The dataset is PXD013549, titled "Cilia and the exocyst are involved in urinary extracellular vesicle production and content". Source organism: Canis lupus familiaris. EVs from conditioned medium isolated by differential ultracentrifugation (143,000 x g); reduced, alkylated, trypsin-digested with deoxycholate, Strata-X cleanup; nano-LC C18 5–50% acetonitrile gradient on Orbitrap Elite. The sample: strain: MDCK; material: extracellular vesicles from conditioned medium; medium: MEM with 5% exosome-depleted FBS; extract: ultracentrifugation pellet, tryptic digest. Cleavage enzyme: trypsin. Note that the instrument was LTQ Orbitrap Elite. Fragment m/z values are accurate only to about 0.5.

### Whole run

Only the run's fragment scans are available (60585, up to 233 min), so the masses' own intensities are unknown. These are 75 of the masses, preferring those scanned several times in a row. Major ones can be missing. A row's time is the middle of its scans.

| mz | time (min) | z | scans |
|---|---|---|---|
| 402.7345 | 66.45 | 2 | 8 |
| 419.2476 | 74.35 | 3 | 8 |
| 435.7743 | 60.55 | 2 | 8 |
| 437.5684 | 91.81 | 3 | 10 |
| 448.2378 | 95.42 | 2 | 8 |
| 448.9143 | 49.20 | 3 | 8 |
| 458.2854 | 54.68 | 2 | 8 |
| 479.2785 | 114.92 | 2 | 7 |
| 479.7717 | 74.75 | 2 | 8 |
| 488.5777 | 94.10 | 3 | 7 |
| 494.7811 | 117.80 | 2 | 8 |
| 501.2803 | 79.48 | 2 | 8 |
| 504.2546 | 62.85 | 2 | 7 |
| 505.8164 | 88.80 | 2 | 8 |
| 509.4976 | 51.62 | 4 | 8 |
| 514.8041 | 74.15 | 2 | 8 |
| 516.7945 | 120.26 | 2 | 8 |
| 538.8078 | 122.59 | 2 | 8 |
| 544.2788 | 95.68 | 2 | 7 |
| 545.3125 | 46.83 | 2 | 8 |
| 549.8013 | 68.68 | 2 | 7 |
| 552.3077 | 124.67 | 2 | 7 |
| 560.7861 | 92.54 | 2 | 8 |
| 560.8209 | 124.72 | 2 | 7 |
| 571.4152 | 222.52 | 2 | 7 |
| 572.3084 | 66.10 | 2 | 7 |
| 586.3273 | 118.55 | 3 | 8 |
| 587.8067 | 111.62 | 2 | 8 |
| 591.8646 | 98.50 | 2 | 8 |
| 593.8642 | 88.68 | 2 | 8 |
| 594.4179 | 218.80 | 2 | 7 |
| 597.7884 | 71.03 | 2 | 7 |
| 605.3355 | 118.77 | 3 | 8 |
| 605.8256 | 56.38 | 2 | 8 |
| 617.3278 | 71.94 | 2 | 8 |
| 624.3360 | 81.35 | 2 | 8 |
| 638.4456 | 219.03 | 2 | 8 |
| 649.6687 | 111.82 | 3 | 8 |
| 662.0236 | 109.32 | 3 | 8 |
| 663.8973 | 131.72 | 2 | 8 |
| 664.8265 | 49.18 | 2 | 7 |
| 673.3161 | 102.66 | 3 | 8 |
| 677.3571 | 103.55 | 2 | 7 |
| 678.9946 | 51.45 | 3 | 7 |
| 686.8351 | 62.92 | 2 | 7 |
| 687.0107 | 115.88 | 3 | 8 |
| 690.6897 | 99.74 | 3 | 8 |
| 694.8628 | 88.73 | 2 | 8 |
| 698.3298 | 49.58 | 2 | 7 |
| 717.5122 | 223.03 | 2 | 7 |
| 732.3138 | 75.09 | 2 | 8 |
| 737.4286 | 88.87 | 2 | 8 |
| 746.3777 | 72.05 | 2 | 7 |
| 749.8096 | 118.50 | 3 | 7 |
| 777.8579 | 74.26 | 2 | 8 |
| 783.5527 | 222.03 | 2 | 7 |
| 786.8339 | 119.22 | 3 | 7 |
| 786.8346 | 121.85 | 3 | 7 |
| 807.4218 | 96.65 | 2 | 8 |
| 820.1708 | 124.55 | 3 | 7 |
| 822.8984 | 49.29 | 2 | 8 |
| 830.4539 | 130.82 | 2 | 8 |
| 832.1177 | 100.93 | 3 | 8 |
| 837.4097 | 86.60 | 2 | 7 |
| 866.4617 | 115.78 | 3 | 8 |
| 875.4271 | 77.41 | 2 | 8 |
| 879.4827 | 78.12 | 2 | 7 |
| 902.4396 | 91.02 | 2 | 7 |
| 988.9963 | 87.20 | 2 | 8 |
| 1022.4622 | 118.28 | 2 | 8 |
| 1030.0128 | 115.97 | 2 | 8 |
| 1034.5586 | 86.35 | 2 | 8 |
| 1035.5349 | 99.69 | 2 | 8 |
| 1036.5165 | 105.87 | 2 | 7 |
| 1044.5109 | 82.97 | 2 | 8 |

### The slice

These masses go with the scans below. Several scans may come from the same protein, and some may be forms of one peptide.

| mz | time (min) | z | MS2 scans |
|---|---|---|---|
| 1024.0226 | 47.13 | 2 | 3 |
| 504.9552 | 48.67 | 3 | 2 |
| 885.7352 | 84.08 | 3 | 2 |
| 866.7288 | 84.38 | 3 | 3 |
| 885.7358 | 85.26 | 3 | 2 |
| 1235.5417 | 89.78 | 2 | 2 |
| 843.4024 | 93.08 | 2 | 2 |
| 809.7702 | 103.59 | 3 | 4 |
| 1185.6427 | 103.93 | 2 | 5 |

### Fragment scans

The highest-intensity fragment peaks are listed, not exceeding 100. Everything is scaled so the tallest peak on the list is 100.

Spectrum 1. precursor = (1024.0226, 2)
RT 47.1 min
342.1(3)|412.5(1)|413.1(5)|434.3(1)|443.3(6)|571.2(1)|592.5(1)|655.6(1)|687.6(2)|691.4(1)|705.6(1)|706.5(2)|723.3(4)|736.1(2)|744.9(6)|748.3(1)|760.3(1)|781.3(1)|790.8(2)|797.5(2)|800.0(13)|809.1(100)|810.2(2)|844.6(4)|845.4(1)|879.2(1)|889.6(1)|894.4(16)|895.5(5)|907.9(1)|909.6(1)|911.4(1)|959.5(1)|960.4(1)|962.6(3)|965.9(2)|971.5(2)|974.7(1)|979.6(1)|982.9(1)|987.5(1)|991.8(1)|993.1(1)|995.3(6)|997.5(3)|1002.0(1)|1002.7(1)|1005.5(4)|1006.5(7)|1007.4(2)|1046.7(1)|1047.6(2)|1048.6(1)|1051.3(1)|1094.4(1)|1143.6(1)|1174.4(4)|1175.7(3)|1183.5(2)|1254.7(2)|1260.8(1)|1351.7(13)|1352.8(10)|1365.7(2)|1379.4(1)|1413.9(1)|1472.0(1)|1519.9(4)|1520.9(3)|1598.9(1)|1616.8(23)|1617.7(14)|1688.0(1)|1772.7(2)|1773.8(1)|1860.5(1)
Peptide call: (ac)-SETAPPAPATSTPPEKPAAGK
Reliability: 0.99
Annotated peaks:
  443.3 y5
  894.4 y9
  1351.7 y14
  1519.9 y16
  1616.8 y17
  809.1 y17^2
  844.6 y18^2
  800.0 y17-H2O^2
  342.1 b3-H2O
  413.1 b4-H2O
  895.5 y9 M+1
  1352.8 y14 M+1
  1520.9 y16 M+1
  1617.7 y17 M+1

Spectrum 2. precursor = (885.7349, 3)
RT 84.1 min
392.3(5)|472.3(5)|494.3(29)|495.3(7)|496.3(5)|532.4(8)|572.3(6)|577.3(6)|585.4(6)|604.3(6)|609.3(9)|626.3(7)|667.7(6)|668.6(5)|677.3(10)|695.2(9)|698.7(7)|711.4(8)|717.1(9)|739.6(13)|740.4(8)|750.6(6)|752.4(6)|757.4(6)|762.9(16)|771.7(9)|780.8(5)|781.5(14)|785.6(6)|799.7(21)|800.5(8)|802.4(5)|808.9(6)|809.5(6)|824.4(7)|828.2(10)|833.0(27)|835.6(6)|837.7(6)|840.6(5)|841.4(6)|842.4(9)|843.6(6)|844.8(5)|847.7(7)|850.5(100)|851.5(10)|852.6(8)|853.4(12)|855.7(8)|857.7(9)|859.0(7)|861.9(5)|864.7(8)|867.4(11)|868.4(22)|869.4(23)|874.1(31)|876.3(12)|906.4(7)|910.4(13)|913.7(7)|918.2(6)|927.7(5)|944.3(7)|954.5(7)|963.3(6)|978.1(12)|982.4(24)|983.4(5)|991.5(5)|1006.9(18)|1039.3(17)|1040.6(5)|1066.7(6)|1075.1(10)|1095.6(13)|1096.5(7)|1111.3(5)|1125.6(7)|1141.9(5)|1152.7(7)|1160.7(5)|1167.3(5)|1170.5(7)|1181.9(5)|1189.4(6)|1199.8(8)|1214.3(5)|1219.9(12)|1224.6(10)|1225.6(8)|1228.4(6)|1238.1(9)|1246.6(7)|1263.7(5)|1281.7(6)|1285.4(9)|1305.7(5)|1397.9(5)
Peptide call: not identified

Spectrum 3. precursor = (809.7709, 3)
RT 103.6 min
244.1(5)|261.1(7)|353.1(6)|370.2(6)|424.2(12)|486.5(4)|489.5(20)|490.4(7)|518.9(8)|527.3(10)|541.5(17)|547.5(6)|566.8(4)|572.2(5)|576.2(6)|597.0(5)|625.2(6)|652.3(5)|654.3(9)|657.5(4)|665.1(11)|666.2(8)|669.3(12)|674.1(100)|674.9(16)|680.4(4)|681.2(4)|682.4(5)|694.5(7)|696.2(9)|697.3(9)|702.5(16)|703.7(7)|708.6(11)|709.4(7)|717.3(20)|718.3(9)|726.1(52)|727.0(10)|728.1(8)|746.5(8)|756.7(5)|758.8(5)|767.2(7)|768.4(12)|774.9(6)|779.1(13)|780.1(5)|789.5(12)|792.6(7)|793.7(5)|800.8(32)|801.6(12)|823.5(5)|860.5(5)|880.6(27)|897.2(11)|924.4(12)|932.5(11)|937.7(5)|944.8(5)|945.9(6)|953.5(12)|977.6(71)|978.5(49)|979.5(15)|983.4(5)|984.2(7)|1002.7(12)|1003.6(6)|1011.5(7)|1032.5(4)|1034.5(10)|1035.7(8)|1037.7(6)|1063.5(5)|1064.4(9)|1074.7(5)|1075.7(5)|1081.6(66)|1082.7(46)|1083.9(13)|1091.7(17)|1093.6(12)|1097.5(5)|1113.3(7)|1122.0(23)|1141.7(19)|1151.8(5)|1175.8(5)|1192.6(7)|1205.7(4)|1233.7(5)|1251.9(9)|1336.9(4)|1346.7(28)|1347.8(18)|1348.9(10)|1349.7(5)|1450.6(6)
Peptide call: (cam)-KPEELKDLAPGTNPPFLVYNK
Reliability: 0.50
Runners-up: K(cam)PEELKDLAPGTNPPFLVYNK, probability 0.25
Annotated peaks (top candidate):
  261.1 y2
  424.2 y3
  880.6 y7
  977.6 y8
  489.5 y8^2
  1091.7 y9
  1192.6 y10
  597.0 y10^2
  1346.7 y12
  674.1 y12^2
  1122.0 y20^2
  654.3 b5
  1081.6 b9
  541.5 b9^2
  1336.9 b12
  726.1 b13^2
  953.5 b17^2
  1002.7 b18^2
  665.1 y12-H2O^2
  978.5 y8 M+1
  1082.7 b9 M+1
  1347.8 y12 M+1

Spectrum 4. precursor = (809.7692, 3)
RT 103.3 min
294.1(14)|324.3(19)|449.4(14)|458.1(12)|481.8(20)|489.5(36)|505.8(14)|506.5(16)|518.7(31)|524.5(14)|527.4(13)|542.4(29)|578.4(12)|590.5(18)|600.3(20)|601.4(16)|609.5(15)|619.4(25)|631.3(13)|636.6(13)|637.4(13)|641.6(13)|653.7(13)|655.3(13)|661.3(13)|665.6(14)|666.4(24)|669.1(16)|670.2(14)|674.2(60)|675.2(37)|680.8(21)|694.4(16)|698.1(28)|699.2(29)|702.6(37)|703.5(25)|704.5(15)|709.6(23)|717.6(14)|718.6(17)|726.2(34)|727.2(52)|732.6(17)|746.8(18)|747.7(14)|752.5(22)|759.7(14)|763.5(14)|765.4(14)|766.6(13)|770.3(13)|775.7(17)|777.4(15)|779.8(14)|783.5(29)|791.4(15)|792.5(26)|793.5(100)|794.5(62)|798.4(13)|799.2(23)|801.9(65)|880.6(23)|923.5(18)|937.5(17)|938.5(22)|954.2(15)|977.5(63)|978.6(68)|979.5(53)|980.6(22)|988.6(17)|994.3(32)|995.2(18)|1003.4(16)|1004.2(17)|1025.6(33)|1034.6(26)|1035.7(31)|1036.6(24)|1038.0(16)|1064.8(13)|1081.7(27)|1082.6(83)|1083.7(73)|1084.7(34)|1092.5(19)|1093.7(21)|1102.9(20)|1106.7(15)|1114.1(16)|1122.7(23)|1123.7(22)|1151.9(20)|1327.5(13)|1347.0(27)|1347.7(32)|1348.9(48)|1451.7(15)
Peptide call: (cam)-KPEELKDLAPGTNPPFLVYNK
Reliability: 0.25
Runners-up: KPEE(cam)LKDLAPGTNPPFLVYNK, probability 0.10; K(cam)PEELKDLAPGTNPPFLVYNK, probability 0.10; KPEELK(cam)DLAPGTNPPFLVYNK, probability 0.10
Annotated peaks (top candidate):
  783.5 y6
  880.6 y7
  977.5 y8
  489.5 y8^2
  674.2 y12^2
  709.6 y13^2
  449.4 b7^2
  505.8 b8^2
  1081.7 b9
  669.1 b12^2
  726.2 b13^2
  619.4 y5-NH3
  637.4 b5-NH3

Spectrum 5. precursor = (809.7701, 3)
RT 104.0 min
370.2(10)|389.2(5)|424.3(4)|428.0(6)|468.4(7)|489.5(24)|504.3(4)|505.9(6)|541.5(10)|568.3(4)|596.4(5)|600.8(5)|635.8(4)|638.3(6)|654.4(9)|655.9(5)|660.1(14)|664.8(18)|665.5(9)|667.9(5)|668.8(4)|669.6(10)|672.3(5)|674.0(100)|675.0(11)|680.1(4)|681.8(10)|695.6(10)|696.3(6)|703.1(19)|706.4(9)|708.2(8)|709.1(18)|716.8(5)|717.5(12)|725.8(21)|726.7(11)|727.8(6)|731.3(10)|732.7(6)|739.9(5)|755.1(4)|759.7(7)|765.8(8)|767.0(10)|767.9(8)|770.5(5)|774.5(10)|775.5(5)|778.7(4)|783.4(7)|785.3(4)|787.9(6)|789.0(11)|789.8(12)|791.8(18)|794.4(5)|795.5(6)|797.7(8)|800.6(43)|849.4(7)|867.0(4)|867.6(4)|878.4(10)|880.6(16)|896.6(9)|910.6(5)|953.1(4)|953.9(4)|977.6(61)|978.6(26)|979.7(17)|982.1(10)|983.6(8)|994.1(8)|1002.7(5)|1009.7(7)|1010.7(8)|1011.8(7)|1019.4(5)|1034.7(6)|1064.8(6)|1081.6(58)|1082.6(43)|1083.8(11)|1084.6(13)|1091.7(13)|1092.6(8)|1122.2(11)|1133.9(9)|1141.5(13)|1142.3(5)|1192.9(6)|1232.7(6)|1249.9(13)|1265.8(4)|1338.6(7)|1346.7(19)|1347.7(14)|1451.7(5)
Peptide call: (cam)-KPEELKDLAPGTNPPFLVYNK
Reliability: 0.25
Runners-up: K(cam)PEELKDLAPGTNPPFLVYNK, probability 0.15; KPE(cam)ELKDLAPGTNPPFLVYNK, probability 0.10; KPEE(cam)LKDLAPGTNPPFLVYNK, probability 0.10
Annotated peaks (top candidate):
  424.3 y3
  783.4 y6
  880.6 y7
  977.6 y8
  489.5 y8^2
  1091.7 y9
  1192.9 y10
  1249.9 y11
  1346.7 y12
  674.0 y12^2
  654.4 b5
  1010.7 b8
  1081.6 b9
  725.8 b13^2
  774.5 b14^2
  896.6 b16^2
  953.1 b17^2
  1002.7 b18^2
  1141.5 b20^2
  660.1 b12-H2O^2
  541.5 b9^2 or b4
  978.6 y8 M+1
  1082.6 b9 M+1
  1092.6 y9 M+1
  1347.7 y12 M+1

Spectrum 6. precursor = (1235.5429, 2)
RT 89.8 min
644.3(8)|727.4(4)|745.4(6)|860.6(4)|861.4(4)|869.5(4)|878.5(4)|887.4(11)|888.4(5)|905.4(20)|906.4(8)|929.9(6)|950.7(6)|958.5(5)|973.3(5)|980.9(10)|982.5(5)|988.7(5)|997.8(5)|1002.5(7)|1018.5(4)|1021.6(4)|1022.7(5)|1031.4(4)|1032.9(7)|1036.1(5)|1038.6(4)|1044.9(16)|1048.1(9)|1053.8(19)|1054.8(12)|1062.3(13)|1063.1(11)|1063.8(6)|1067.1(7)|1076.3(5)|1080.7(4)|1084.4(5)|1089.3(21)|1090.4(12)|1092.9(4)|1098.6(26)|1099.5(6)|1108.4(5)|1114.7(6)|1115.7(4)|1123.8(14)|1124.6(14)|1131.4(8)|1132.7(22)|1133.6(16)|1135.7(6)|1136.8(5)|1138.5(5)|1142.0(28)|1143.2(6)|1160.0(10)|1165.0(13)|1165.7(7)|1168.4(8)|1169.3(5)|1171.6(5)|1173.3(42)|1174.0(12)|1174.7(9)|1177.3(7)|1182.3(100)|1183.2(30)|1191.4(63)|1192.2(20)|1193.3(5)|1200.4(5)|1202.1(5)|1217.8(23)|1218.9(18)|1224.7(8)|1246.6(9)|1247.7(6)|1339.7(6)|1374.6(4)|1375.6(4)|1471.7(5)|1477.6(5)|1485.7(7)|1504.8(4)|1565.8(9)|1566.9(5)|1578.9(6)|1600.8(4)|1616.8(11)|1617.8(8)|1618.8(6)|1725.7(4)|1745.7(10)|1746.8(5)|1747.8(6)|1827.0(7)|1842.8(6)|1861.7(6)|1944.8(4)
Peptide call: EEFTHTC(cam)PEDKEIENTYASVA
Reliability: 0.99
Annotated peaks:
  1224.7 y11
  1339.7 y12
  1565.8 y14
  1725.7 y15
  982.5 y17^2
  644.3 b5
  745.4 b6
  905.4 b7
  1002.5 b8
  1131.4 b9
  1246.6 b10
  1374.6 b11
  1616.8 b13
  1745.7 b14
  980.9 b16^2
  1191.4 b20^2
  727.4 b6-H2O
  887.4 b7-H2O
  1842.8 b15-NH3
  1182.3 b20-H2O^2
  888.4 b7-H2O M+1
  906.4 b7 M+1
  1247.7 b10 M+1
  1375.6 b11 M+1
  1566.9 y14 M+1
  1617.8 b13 M+1
  1746.8 b14 M+1

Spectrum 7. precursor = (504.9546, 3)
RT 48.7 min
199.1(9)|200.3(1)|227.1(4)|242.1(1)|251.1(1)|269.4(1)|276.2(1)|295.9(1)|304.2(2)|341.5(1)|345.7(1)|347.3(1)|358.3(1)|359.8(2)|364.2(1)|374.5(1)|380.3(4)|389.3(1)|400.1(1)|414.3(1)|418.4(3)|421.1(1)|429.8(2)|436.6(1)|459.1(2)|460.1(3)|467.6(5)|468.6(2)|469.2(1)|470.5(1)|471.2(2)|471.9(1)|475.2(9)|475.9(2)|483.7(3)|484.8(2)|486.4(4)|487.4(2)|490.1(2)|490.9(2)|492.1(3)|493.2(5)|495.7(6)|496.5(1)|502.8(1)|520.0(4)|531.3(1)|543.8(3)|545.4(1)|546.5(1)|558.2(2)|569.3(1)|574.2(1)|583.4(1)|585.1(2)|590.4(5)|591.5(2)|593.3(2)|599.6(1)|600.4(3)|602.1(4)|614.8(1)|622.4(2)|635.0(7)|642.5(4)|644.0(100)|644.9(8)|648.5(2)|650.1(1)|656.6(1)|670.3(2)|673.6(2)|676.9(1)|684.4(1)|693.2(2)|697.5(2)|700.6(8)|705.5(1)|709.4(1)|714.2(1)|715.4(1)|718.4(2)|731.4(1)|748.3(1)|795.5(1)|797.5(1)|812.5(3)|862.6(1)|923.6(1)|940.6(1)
Peptide call: LISLRPDKDGAATR
Reliability: 0.99
Annotated peaks:
  418.4 y4
  475.2 y5
  590.4 y6
  718.4 y7
  543.8 y10^2
  600.4 y11^2
  644.0 y12^2
  227.1 b2
  520.0 b9^2
  199.1 a2
  591.5 y6 M+1

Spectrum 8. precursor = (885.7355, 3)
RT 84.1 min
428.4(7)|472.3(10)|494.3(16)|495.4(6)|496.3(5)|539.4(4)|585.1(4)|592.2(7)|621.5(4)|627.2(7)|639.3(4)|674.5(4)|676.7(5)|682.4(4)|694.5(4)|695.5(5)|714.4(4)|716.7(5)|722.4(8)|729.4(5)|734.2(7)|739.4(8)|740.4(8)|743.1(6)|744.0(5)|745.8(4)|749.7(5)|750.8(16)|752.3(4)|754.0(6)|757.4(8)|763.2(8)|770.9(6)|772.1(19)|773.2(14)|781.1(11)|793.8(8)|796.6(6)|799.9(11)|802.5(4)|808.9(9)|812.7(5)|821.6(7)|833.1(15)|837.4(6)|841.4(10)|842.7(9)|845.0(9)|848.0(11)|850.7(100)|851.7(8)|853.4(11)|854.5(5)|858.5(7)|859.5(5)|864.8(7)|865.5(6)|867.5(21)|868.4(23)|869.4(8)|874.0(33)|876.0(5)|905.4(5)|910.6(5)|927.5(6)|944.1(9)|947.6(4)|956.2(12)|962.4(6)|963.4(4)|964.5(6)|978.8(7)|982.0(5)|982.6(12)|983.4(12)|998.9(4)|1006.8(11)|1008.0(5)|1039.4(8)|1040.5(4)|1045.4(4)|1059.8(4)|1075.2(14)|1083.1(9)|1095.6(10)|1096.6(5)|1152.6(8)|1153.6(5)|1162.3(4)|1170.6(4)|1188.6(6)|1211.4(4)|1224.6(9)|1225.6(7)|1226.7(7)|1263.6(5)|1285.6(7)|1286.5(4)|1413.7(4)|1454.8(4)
Peptide call: not identified

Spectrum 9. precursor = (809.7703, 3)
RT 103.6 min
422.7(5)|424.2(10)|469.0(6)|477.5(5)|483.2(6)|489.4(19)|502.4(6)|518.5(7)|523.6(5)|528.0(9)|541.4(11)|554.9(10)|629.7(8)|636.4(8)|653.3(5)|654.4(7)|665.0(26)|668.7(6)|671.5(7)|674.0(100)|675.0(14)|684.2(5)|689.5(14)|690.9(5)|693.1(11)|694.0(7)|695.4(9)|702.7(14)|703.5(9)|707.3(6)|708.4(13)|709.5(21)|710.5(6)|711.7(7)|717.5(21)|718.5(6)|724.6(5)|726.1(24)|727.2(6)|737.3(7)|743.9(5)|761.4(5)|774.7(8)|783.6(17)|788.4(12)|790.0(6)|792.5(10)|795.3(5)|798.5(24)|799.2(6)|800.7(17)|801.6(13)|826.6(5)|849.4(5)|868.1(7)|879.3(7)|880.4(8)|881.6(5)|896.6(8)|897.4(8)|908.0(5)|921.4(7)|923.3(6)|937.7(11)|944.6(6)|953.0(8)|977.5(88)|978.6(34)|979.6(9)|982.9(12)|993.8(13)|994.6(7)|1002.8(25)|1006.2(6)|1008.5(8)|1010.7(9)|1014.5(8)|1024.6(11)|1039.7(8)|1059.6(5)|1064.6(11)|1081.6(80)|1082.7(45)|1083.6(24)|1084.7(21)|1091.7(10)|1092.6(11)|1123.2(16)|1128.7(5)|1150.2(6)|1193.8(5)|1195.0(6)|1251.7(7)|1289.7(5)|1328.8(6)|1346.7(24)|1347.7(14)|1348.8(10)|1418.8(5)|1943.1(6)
Peptide call: KPE(cam)ELKDLAPGTNPPFLVYNK
Reliability: 0.30
Runners-up: (cam)-KPEELKDLAPGTNPPFLVYNK, probability 0.15; K(cam)PEELKDLAPGTNPPFLVYNK, probability 0.10; KPEE(cam)LKDLAPGTNPPFLVYNK, probability 0.05
Annotated peaks (top candidate):
  424.2 y3
  783.6 y6
  977.5 y8
  489.4 y8^2
  1091.7 y9
  1346.7 y12
  674.0 y12^2
  709.5 y13^2
  1008.5 y18^2
  1150.2 y20^2
  654.4 b5
  1010.7 b8
  1081.6 b9
  726.1 b13^2
  774.7 b14^2
  896.6 b16^2
  953.0 b17^2
  1002.8 b18^2
  1328.8 y12-H2O
  665.0 y12-H2O^2
  1092.6 y19-H2O^2
  1064.6 b9-NH3
  993.8 b18-H2O^2
  541.4 b4 or b9^2
  880.4 y7 or b7-NH3
  978.6 y8 M+1
  1082.7 b9 M+1
  1347.7 y12 M+1

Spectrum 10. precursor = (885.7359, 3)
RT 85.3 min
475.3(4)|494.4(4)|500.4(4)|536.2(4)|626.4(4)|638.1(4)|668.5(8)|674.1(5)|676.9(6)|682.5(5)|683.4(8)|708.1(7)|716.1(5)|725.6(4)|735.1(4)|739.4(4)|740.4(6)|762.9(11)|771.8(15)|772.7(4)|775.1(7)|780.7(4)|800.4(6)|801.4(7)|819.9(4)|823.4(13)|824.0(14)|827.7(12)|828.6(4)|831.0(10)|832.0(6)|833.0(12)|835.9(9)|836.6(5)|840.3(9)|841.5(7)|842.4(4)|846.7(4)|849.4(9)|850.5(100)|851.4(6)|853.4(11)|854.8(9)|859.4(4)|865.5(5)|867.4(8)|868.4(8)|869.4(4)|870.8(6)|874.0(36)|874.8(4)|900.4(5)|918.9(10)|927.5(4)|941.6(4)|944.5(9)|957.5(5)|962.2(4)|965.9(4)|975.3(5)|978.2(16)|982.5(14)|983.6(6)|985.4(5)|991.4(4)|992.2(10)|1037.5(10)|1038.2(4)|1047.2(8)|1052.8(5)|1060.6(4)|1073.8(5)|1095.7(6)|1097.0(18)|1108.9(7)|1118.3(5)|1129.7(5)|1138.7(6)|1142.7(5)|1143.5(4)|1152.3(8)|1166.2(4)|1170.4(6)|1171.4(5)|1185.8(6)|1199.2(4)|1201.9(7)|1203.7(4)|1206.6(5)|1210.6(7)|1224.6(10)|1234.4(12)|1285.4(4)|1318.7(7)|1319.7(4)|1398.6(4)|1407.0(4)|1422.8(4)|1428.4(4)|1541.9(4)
Peptide call: (cam)-EEFTHTC(cam)PEDKEIENTYASVAK
Reliability: 0.40
Runners-up: EE(cam)FTHTC(cam)PEDKEIENTYASVAK, probability 0.15; E(cam)EFTHTC(cam)PEDKEIENTYASVAK, probability 0.15
Annotated peaks (top candidate):
  475.3 y5
  739.4 y7
  853.4 y8
  982.5 y9
  1224.6 y11
  676.9 y12^2
  927.5 y16^2
  978.2 y17^2
  1097.0 y19^2
  824.0 y21^3
  1037.5 y18-H2O^2
  944.5 b7-H2O
  771.8 b12-H2O^2
  983.6 y9 M+1

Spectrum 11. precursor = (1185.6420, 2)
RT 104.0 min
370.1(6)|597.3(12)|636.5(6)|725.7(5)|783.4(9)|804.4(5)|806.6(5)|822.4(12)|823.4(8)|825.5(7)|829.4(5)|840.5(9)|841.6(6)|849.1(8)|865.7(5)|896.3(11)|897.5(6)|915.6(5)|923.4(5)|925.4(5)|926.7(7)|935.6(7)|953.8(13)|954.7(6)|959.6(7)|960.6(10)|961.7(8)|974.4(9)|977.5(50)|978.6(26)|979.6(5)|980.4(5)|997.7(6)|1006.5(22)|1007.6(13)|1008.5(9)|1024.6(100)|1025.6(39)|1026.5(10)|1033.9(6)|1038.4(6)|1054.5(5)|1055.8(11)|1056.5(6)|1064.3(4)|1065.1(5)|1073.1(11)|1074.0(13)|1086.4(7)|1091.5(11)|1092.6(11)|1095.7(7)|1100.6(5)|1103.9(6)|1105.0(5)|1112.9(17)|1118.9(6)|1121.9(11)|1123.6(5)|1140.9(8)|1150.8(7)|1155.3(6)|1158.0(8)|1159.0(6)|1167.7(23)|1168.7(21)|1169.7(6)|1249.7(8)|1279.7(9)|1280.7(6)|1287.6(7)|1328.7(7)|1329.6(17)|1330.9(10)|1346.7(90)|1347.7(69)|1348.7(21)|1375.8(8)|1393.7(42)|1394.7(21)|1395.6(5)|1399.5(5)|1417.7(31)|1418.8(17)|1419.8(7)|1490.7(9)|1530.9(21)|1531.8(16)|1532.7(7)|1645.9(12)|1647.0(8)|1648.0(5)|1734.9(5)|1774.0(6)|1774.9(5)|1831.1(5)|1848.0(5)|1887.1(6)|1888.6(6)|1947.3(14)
Peptide call: KPEELKDLAPGTNPPFLVYNK
Reliability: 0.99
Annotated peaks:
  636.5 y5
  783.4 y6
  977.5 y8
  1091.5 y9
  1249.7 y11
  1346.7 y12
  1417.7 y13
  1530.9 y14
  1645.9 y15
  1774.0 y16
  1887.1 y17
  1073.1 y19^2
  1121.9 y20^2
  597.3 b5
  840.5 b7
  1024.6 b9
  1279.7 b12
  1393.7 b13
  1490.7 b14
  1734.9 b16
  1848.0 b17
  1055.8 b19^2
  959.6 y8-H2O
  960.6 y8-NH3
  1328.7 y12-H2O
  1329.6 y12-NH3
  822.4 b7-H2O
  935.6 b8-H2O
  1006.5 b9-H2O
  1375.8 b13-H2O
  1831.1 b17-NH3
  1112.9 b20^2 or y20-H2O^2
  841.6 b7 M+1
  961.7 y8-NH3 M+1
  978.6 y8 M+1
  1025.6 b9 M+1
  1280.7 b12 M+1
  1347.7 y12 M+1
  1394.7 b13 M+1
  1418.8 y13 M+1
  1531.8 y14 M+1
  1647.0 y15 M+1
  1774.9 y16 M+1

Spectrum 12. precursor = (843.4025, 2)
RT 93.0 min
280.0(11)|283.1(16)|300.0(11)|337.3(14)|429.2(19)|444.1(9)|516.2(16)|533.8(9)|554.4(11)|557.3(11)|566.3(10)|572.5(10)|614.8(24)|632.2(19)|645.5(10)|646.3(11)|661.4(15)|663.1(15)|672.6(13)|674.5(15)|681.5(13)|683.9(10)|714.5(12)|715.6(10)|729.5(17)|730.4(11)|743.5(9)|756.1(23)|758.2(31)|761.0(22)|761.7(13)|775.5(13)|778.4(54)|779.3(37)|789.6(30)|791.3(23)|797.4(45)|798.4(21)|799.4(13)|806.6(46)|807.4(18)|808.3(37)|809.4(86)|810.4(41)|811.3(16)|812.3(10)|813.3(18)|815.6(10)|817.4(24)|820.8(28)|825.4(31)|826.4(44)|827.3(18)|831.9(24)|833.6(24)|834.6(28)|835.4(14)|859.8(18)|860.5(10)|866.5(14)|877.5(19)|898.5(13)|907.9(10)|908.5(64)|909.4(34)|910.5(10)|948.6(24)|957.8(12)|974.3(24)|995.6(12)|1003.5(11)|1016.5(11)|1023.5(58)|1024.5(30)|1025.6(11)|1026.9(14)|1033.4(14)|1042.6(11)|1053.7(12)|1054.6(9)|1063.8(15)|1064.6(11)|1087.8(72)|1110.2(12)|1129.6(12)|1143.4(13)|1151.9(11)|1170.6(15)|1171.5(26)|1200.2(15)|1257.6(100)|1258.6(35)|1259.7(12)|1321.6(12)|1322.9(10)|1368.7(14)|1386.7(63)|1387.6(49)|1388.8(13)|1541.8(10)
Peptide call: (cam)-NKESFDVGC(cam)NLFAK
Reliability: 0.75
Runners-up: NK(cam)ESFDVGC(cam)NLFAK, probability 0.10
Annotated peaks (top candidate):
  809.4 y7
  908.5 y8
  1023.5 y9
  1170.6 y10
  1257.6 y11
  1386.7 y12
  758.2 y13^2
  429.2 b3
  516.2 b4
  778.4 b6
  877.5 b7
  1321.6 b11
  1368.7 y12-H2O
  283.1 b2-NH3
  646.3 b5-NH3
  834.6 precursor-H2O^2
  810.4 y7 M+1
  909.4 y8 M+1
  1024.5 y9 M+1
  1258.6 y11 M+1
  1387.6 y12 M+1

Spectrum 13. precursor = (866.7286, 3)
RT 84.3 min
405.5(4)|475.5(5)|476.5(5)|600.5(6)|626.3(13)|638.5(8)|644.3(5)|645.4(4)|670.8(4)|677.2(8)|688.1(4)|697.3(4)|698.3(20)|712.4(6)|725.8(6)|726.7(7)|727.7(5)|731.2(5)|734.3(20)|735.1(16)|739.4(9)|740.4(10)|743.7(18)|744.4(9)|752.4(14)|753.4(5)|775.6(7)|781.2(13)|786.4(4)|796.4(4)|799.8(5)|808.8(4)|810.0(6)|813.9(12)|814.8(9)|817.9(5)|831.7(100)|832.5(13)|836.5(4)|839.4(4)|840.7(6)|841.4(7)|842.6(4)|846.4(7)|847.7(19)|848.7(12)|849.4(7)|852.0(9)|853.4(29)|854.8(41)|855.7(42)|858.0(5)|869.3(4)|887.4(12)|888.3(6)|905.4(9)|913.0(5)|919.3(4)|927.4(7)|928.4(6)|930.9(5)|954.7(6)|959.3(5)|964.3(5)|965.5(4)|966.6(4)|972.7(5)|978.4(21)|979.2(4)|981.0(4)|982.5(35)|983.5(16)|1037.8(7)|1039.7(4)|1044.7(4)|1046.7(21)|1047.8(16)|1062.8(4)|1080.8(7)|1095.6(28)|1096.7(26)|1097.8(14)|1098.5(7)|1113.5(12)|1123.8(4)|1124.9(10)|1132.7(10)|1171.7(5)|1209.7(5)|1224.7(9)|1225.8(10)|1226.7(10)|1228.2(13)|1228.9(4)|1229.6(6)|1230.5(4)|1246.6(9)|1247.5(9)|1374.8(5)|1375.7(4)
Against scan 6, the neutral mass is about 128.09 Da heavier. Recurring here: scan 6's b5, b7, b10 and b16^2. Moved by the same mass, divided by the ion's charge: that scan's y17^2 to 1046.7 (y18^2 here).
Peptide call: EEFTHTC(cam)PEDKEIENTYASVAK
Reliability: 0.99
Annotated peaks:
  638.5 y6
  739.4 y7
  853.4 y8
  982.5 y9
  1095.6 y10
  1224.7 y11
  677.2 y12^2
  734.3 y13^2
  847.7 y15^2
  927.4 y16^2
  978.4 y17^2
  1046.7 y18^2
  698.3 y18^3
  644.3 b5
  905.4 b7
  1246.6 b10
  752.4 b12^2
  981.0 b16^2
  1226.7 b21^2
  626.3 b5-H2O
  887.4 b7-H2O
  1113.5 b9-H2O
  1132.7 b19-H2O^2
  888.3 b7-H2O M+1
  983.5 y9 M+1

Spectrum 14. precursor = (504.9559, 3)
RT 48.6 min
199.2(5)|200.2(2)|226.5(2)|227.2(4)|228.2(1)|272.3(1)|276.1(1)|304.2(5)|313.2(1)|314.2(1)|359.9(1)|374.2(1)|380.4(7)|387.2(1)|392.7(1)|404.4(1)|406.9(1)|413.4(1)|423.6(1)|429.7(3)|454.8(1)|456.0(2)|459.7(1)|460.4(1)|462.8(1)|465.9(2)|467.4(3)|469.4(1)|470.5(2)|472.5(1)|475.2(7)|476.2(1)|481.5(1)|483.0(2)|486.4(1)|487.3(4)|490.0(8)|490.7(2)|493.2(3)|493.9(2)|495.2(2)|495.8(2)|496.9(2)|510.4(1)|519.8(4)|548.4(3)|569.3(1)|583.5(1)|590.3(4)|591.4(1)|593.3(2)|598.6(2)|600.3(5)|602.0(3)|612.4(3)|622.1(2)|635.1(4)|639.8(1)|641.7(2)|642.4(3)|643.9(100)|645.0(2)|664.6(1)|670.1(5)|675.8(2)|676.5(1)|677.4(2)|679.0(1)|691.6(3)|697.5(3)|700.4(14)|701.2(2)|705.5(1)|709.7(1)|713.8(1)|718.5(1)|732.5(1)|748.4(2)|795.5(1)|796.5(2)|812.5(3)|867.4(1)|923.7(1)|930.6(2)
Same precursor as scan 7 and at about the same time. Shared peaks include scan 7's b2, b9^2, y5, y6, y11^2 and y12^2.
Peptide call: LISLRPDKDGAATR
Reliability: 0.99
Annotated peaks:
  475.2 y5
  590.3 y6
  465.9 y9^2
  600.3 y11^2
  643.9 y12^2
  700.4 y13^2
  227.2 b2
  519.8 b9^2
  548.4 b10^2
  670.1 b13^2
  199.2 a2
  476.2 y5 M+1
  591.4 y6 M+1

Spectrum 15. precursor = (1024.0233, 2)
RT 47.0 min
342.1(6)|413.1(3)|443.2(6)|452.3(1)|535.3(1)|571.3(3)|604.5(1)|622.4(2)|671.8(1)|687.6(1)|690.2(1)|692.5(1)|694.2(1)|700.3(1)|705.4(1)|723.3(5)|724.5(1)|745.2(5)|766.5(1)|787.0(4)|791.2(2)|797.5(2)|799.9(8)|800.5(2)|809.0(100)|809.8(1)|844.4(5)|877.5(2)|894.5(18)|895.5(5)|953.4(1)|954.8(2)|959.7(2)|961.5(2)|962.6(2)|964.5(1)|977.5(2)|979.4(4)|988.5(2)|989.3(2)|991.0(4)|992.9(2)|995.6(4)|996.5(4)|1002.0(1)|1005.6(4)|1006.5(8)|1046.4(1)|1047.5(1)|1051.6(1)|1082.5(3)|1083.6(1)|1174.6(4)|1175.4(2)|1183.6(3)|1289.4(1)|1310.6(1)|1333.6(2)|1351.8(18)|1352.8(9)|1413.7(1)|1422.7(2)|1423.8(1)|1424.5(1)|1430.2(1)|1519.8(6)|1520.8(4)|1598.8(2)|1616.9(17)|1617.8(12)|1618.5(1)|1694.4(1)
Same precursor as scan 1 and at about the same time. Recurring here: scan 1's y5, y9, y14, y16, y17, y17^2 and y18^2.
Peptide call: (ac)-SETAPPAPATSTPPEKPAAGK
Reliability: 0.99
Annotated peaks:
  443.2 y5
  571.3 y6
  894.5 y9
  995.6 y10
  1082.5 y11
  1183.6 y12
  1351.8 y14
  1519.8 y16
  1616.9 y17
  809.0 y17^2
  844.4 y18^2
  959.7 y20^2
  1598.8 y17-H2O
  799.9 y17-H2O^2
  342.1 b3-H2O
  413.1 b4-H2O
  895.5 y9 M+1
  1083.6 y11 M+1
  1352.8 y14 M+1
  1520.8 y16 M+1
  1617.8 y17 M+1

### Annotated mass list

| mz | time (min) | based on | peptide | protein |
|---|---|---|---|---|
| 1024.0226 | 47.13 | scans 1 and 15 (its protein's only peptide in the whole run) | (ac)-SETAPPAPATSTPPEKPAAGK | H1-1 (rests on one peptide) |
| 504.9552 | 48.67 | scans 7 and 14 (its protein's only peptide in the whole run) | LISLRPDKDGAATR | SEA domain-containing protein (A0A8C0PBP2) (rests on one peptide) |
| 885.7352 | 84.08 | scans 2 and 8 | no label | - |
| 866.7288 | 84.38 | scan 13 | EEFTHTC(cam)PEDKEIENTYASVAK | CLIC2 |
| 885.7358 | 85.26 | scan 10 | (cam)-EEFTHTC(cam)PEDKEIENTYASVAK (only a guess) | CLIC2, if the peptide is right |
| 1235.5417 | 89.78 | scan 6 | EEFTHTC(cam)PEDKEIENTYASVA | CLIC2 |
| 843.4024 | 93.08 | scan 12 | (cam)-NKESFDVGC(cam)NLFAK (site uncertain) | CLIC2 |
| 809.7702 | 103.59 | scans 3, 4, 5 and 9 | (cam)-KPEELKDLAPGTNPPFLVYNK (only a guess) | CLIC2, if the peptide is right |
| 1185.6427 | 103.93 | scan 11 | KPEELKDLAPGTNPPFLVYNK | CLIC2 |

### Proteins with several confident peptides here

- Scans 6, 11, 12 and 13: 4 peptides of Chloride intracellular channel protein (CLIC2, A0A8C0TF26). These scans cover residues 49-69, 98-111 and 215-236 of its 239 residues. Scans 3, 4, 5, 9 and 10 may belong here too.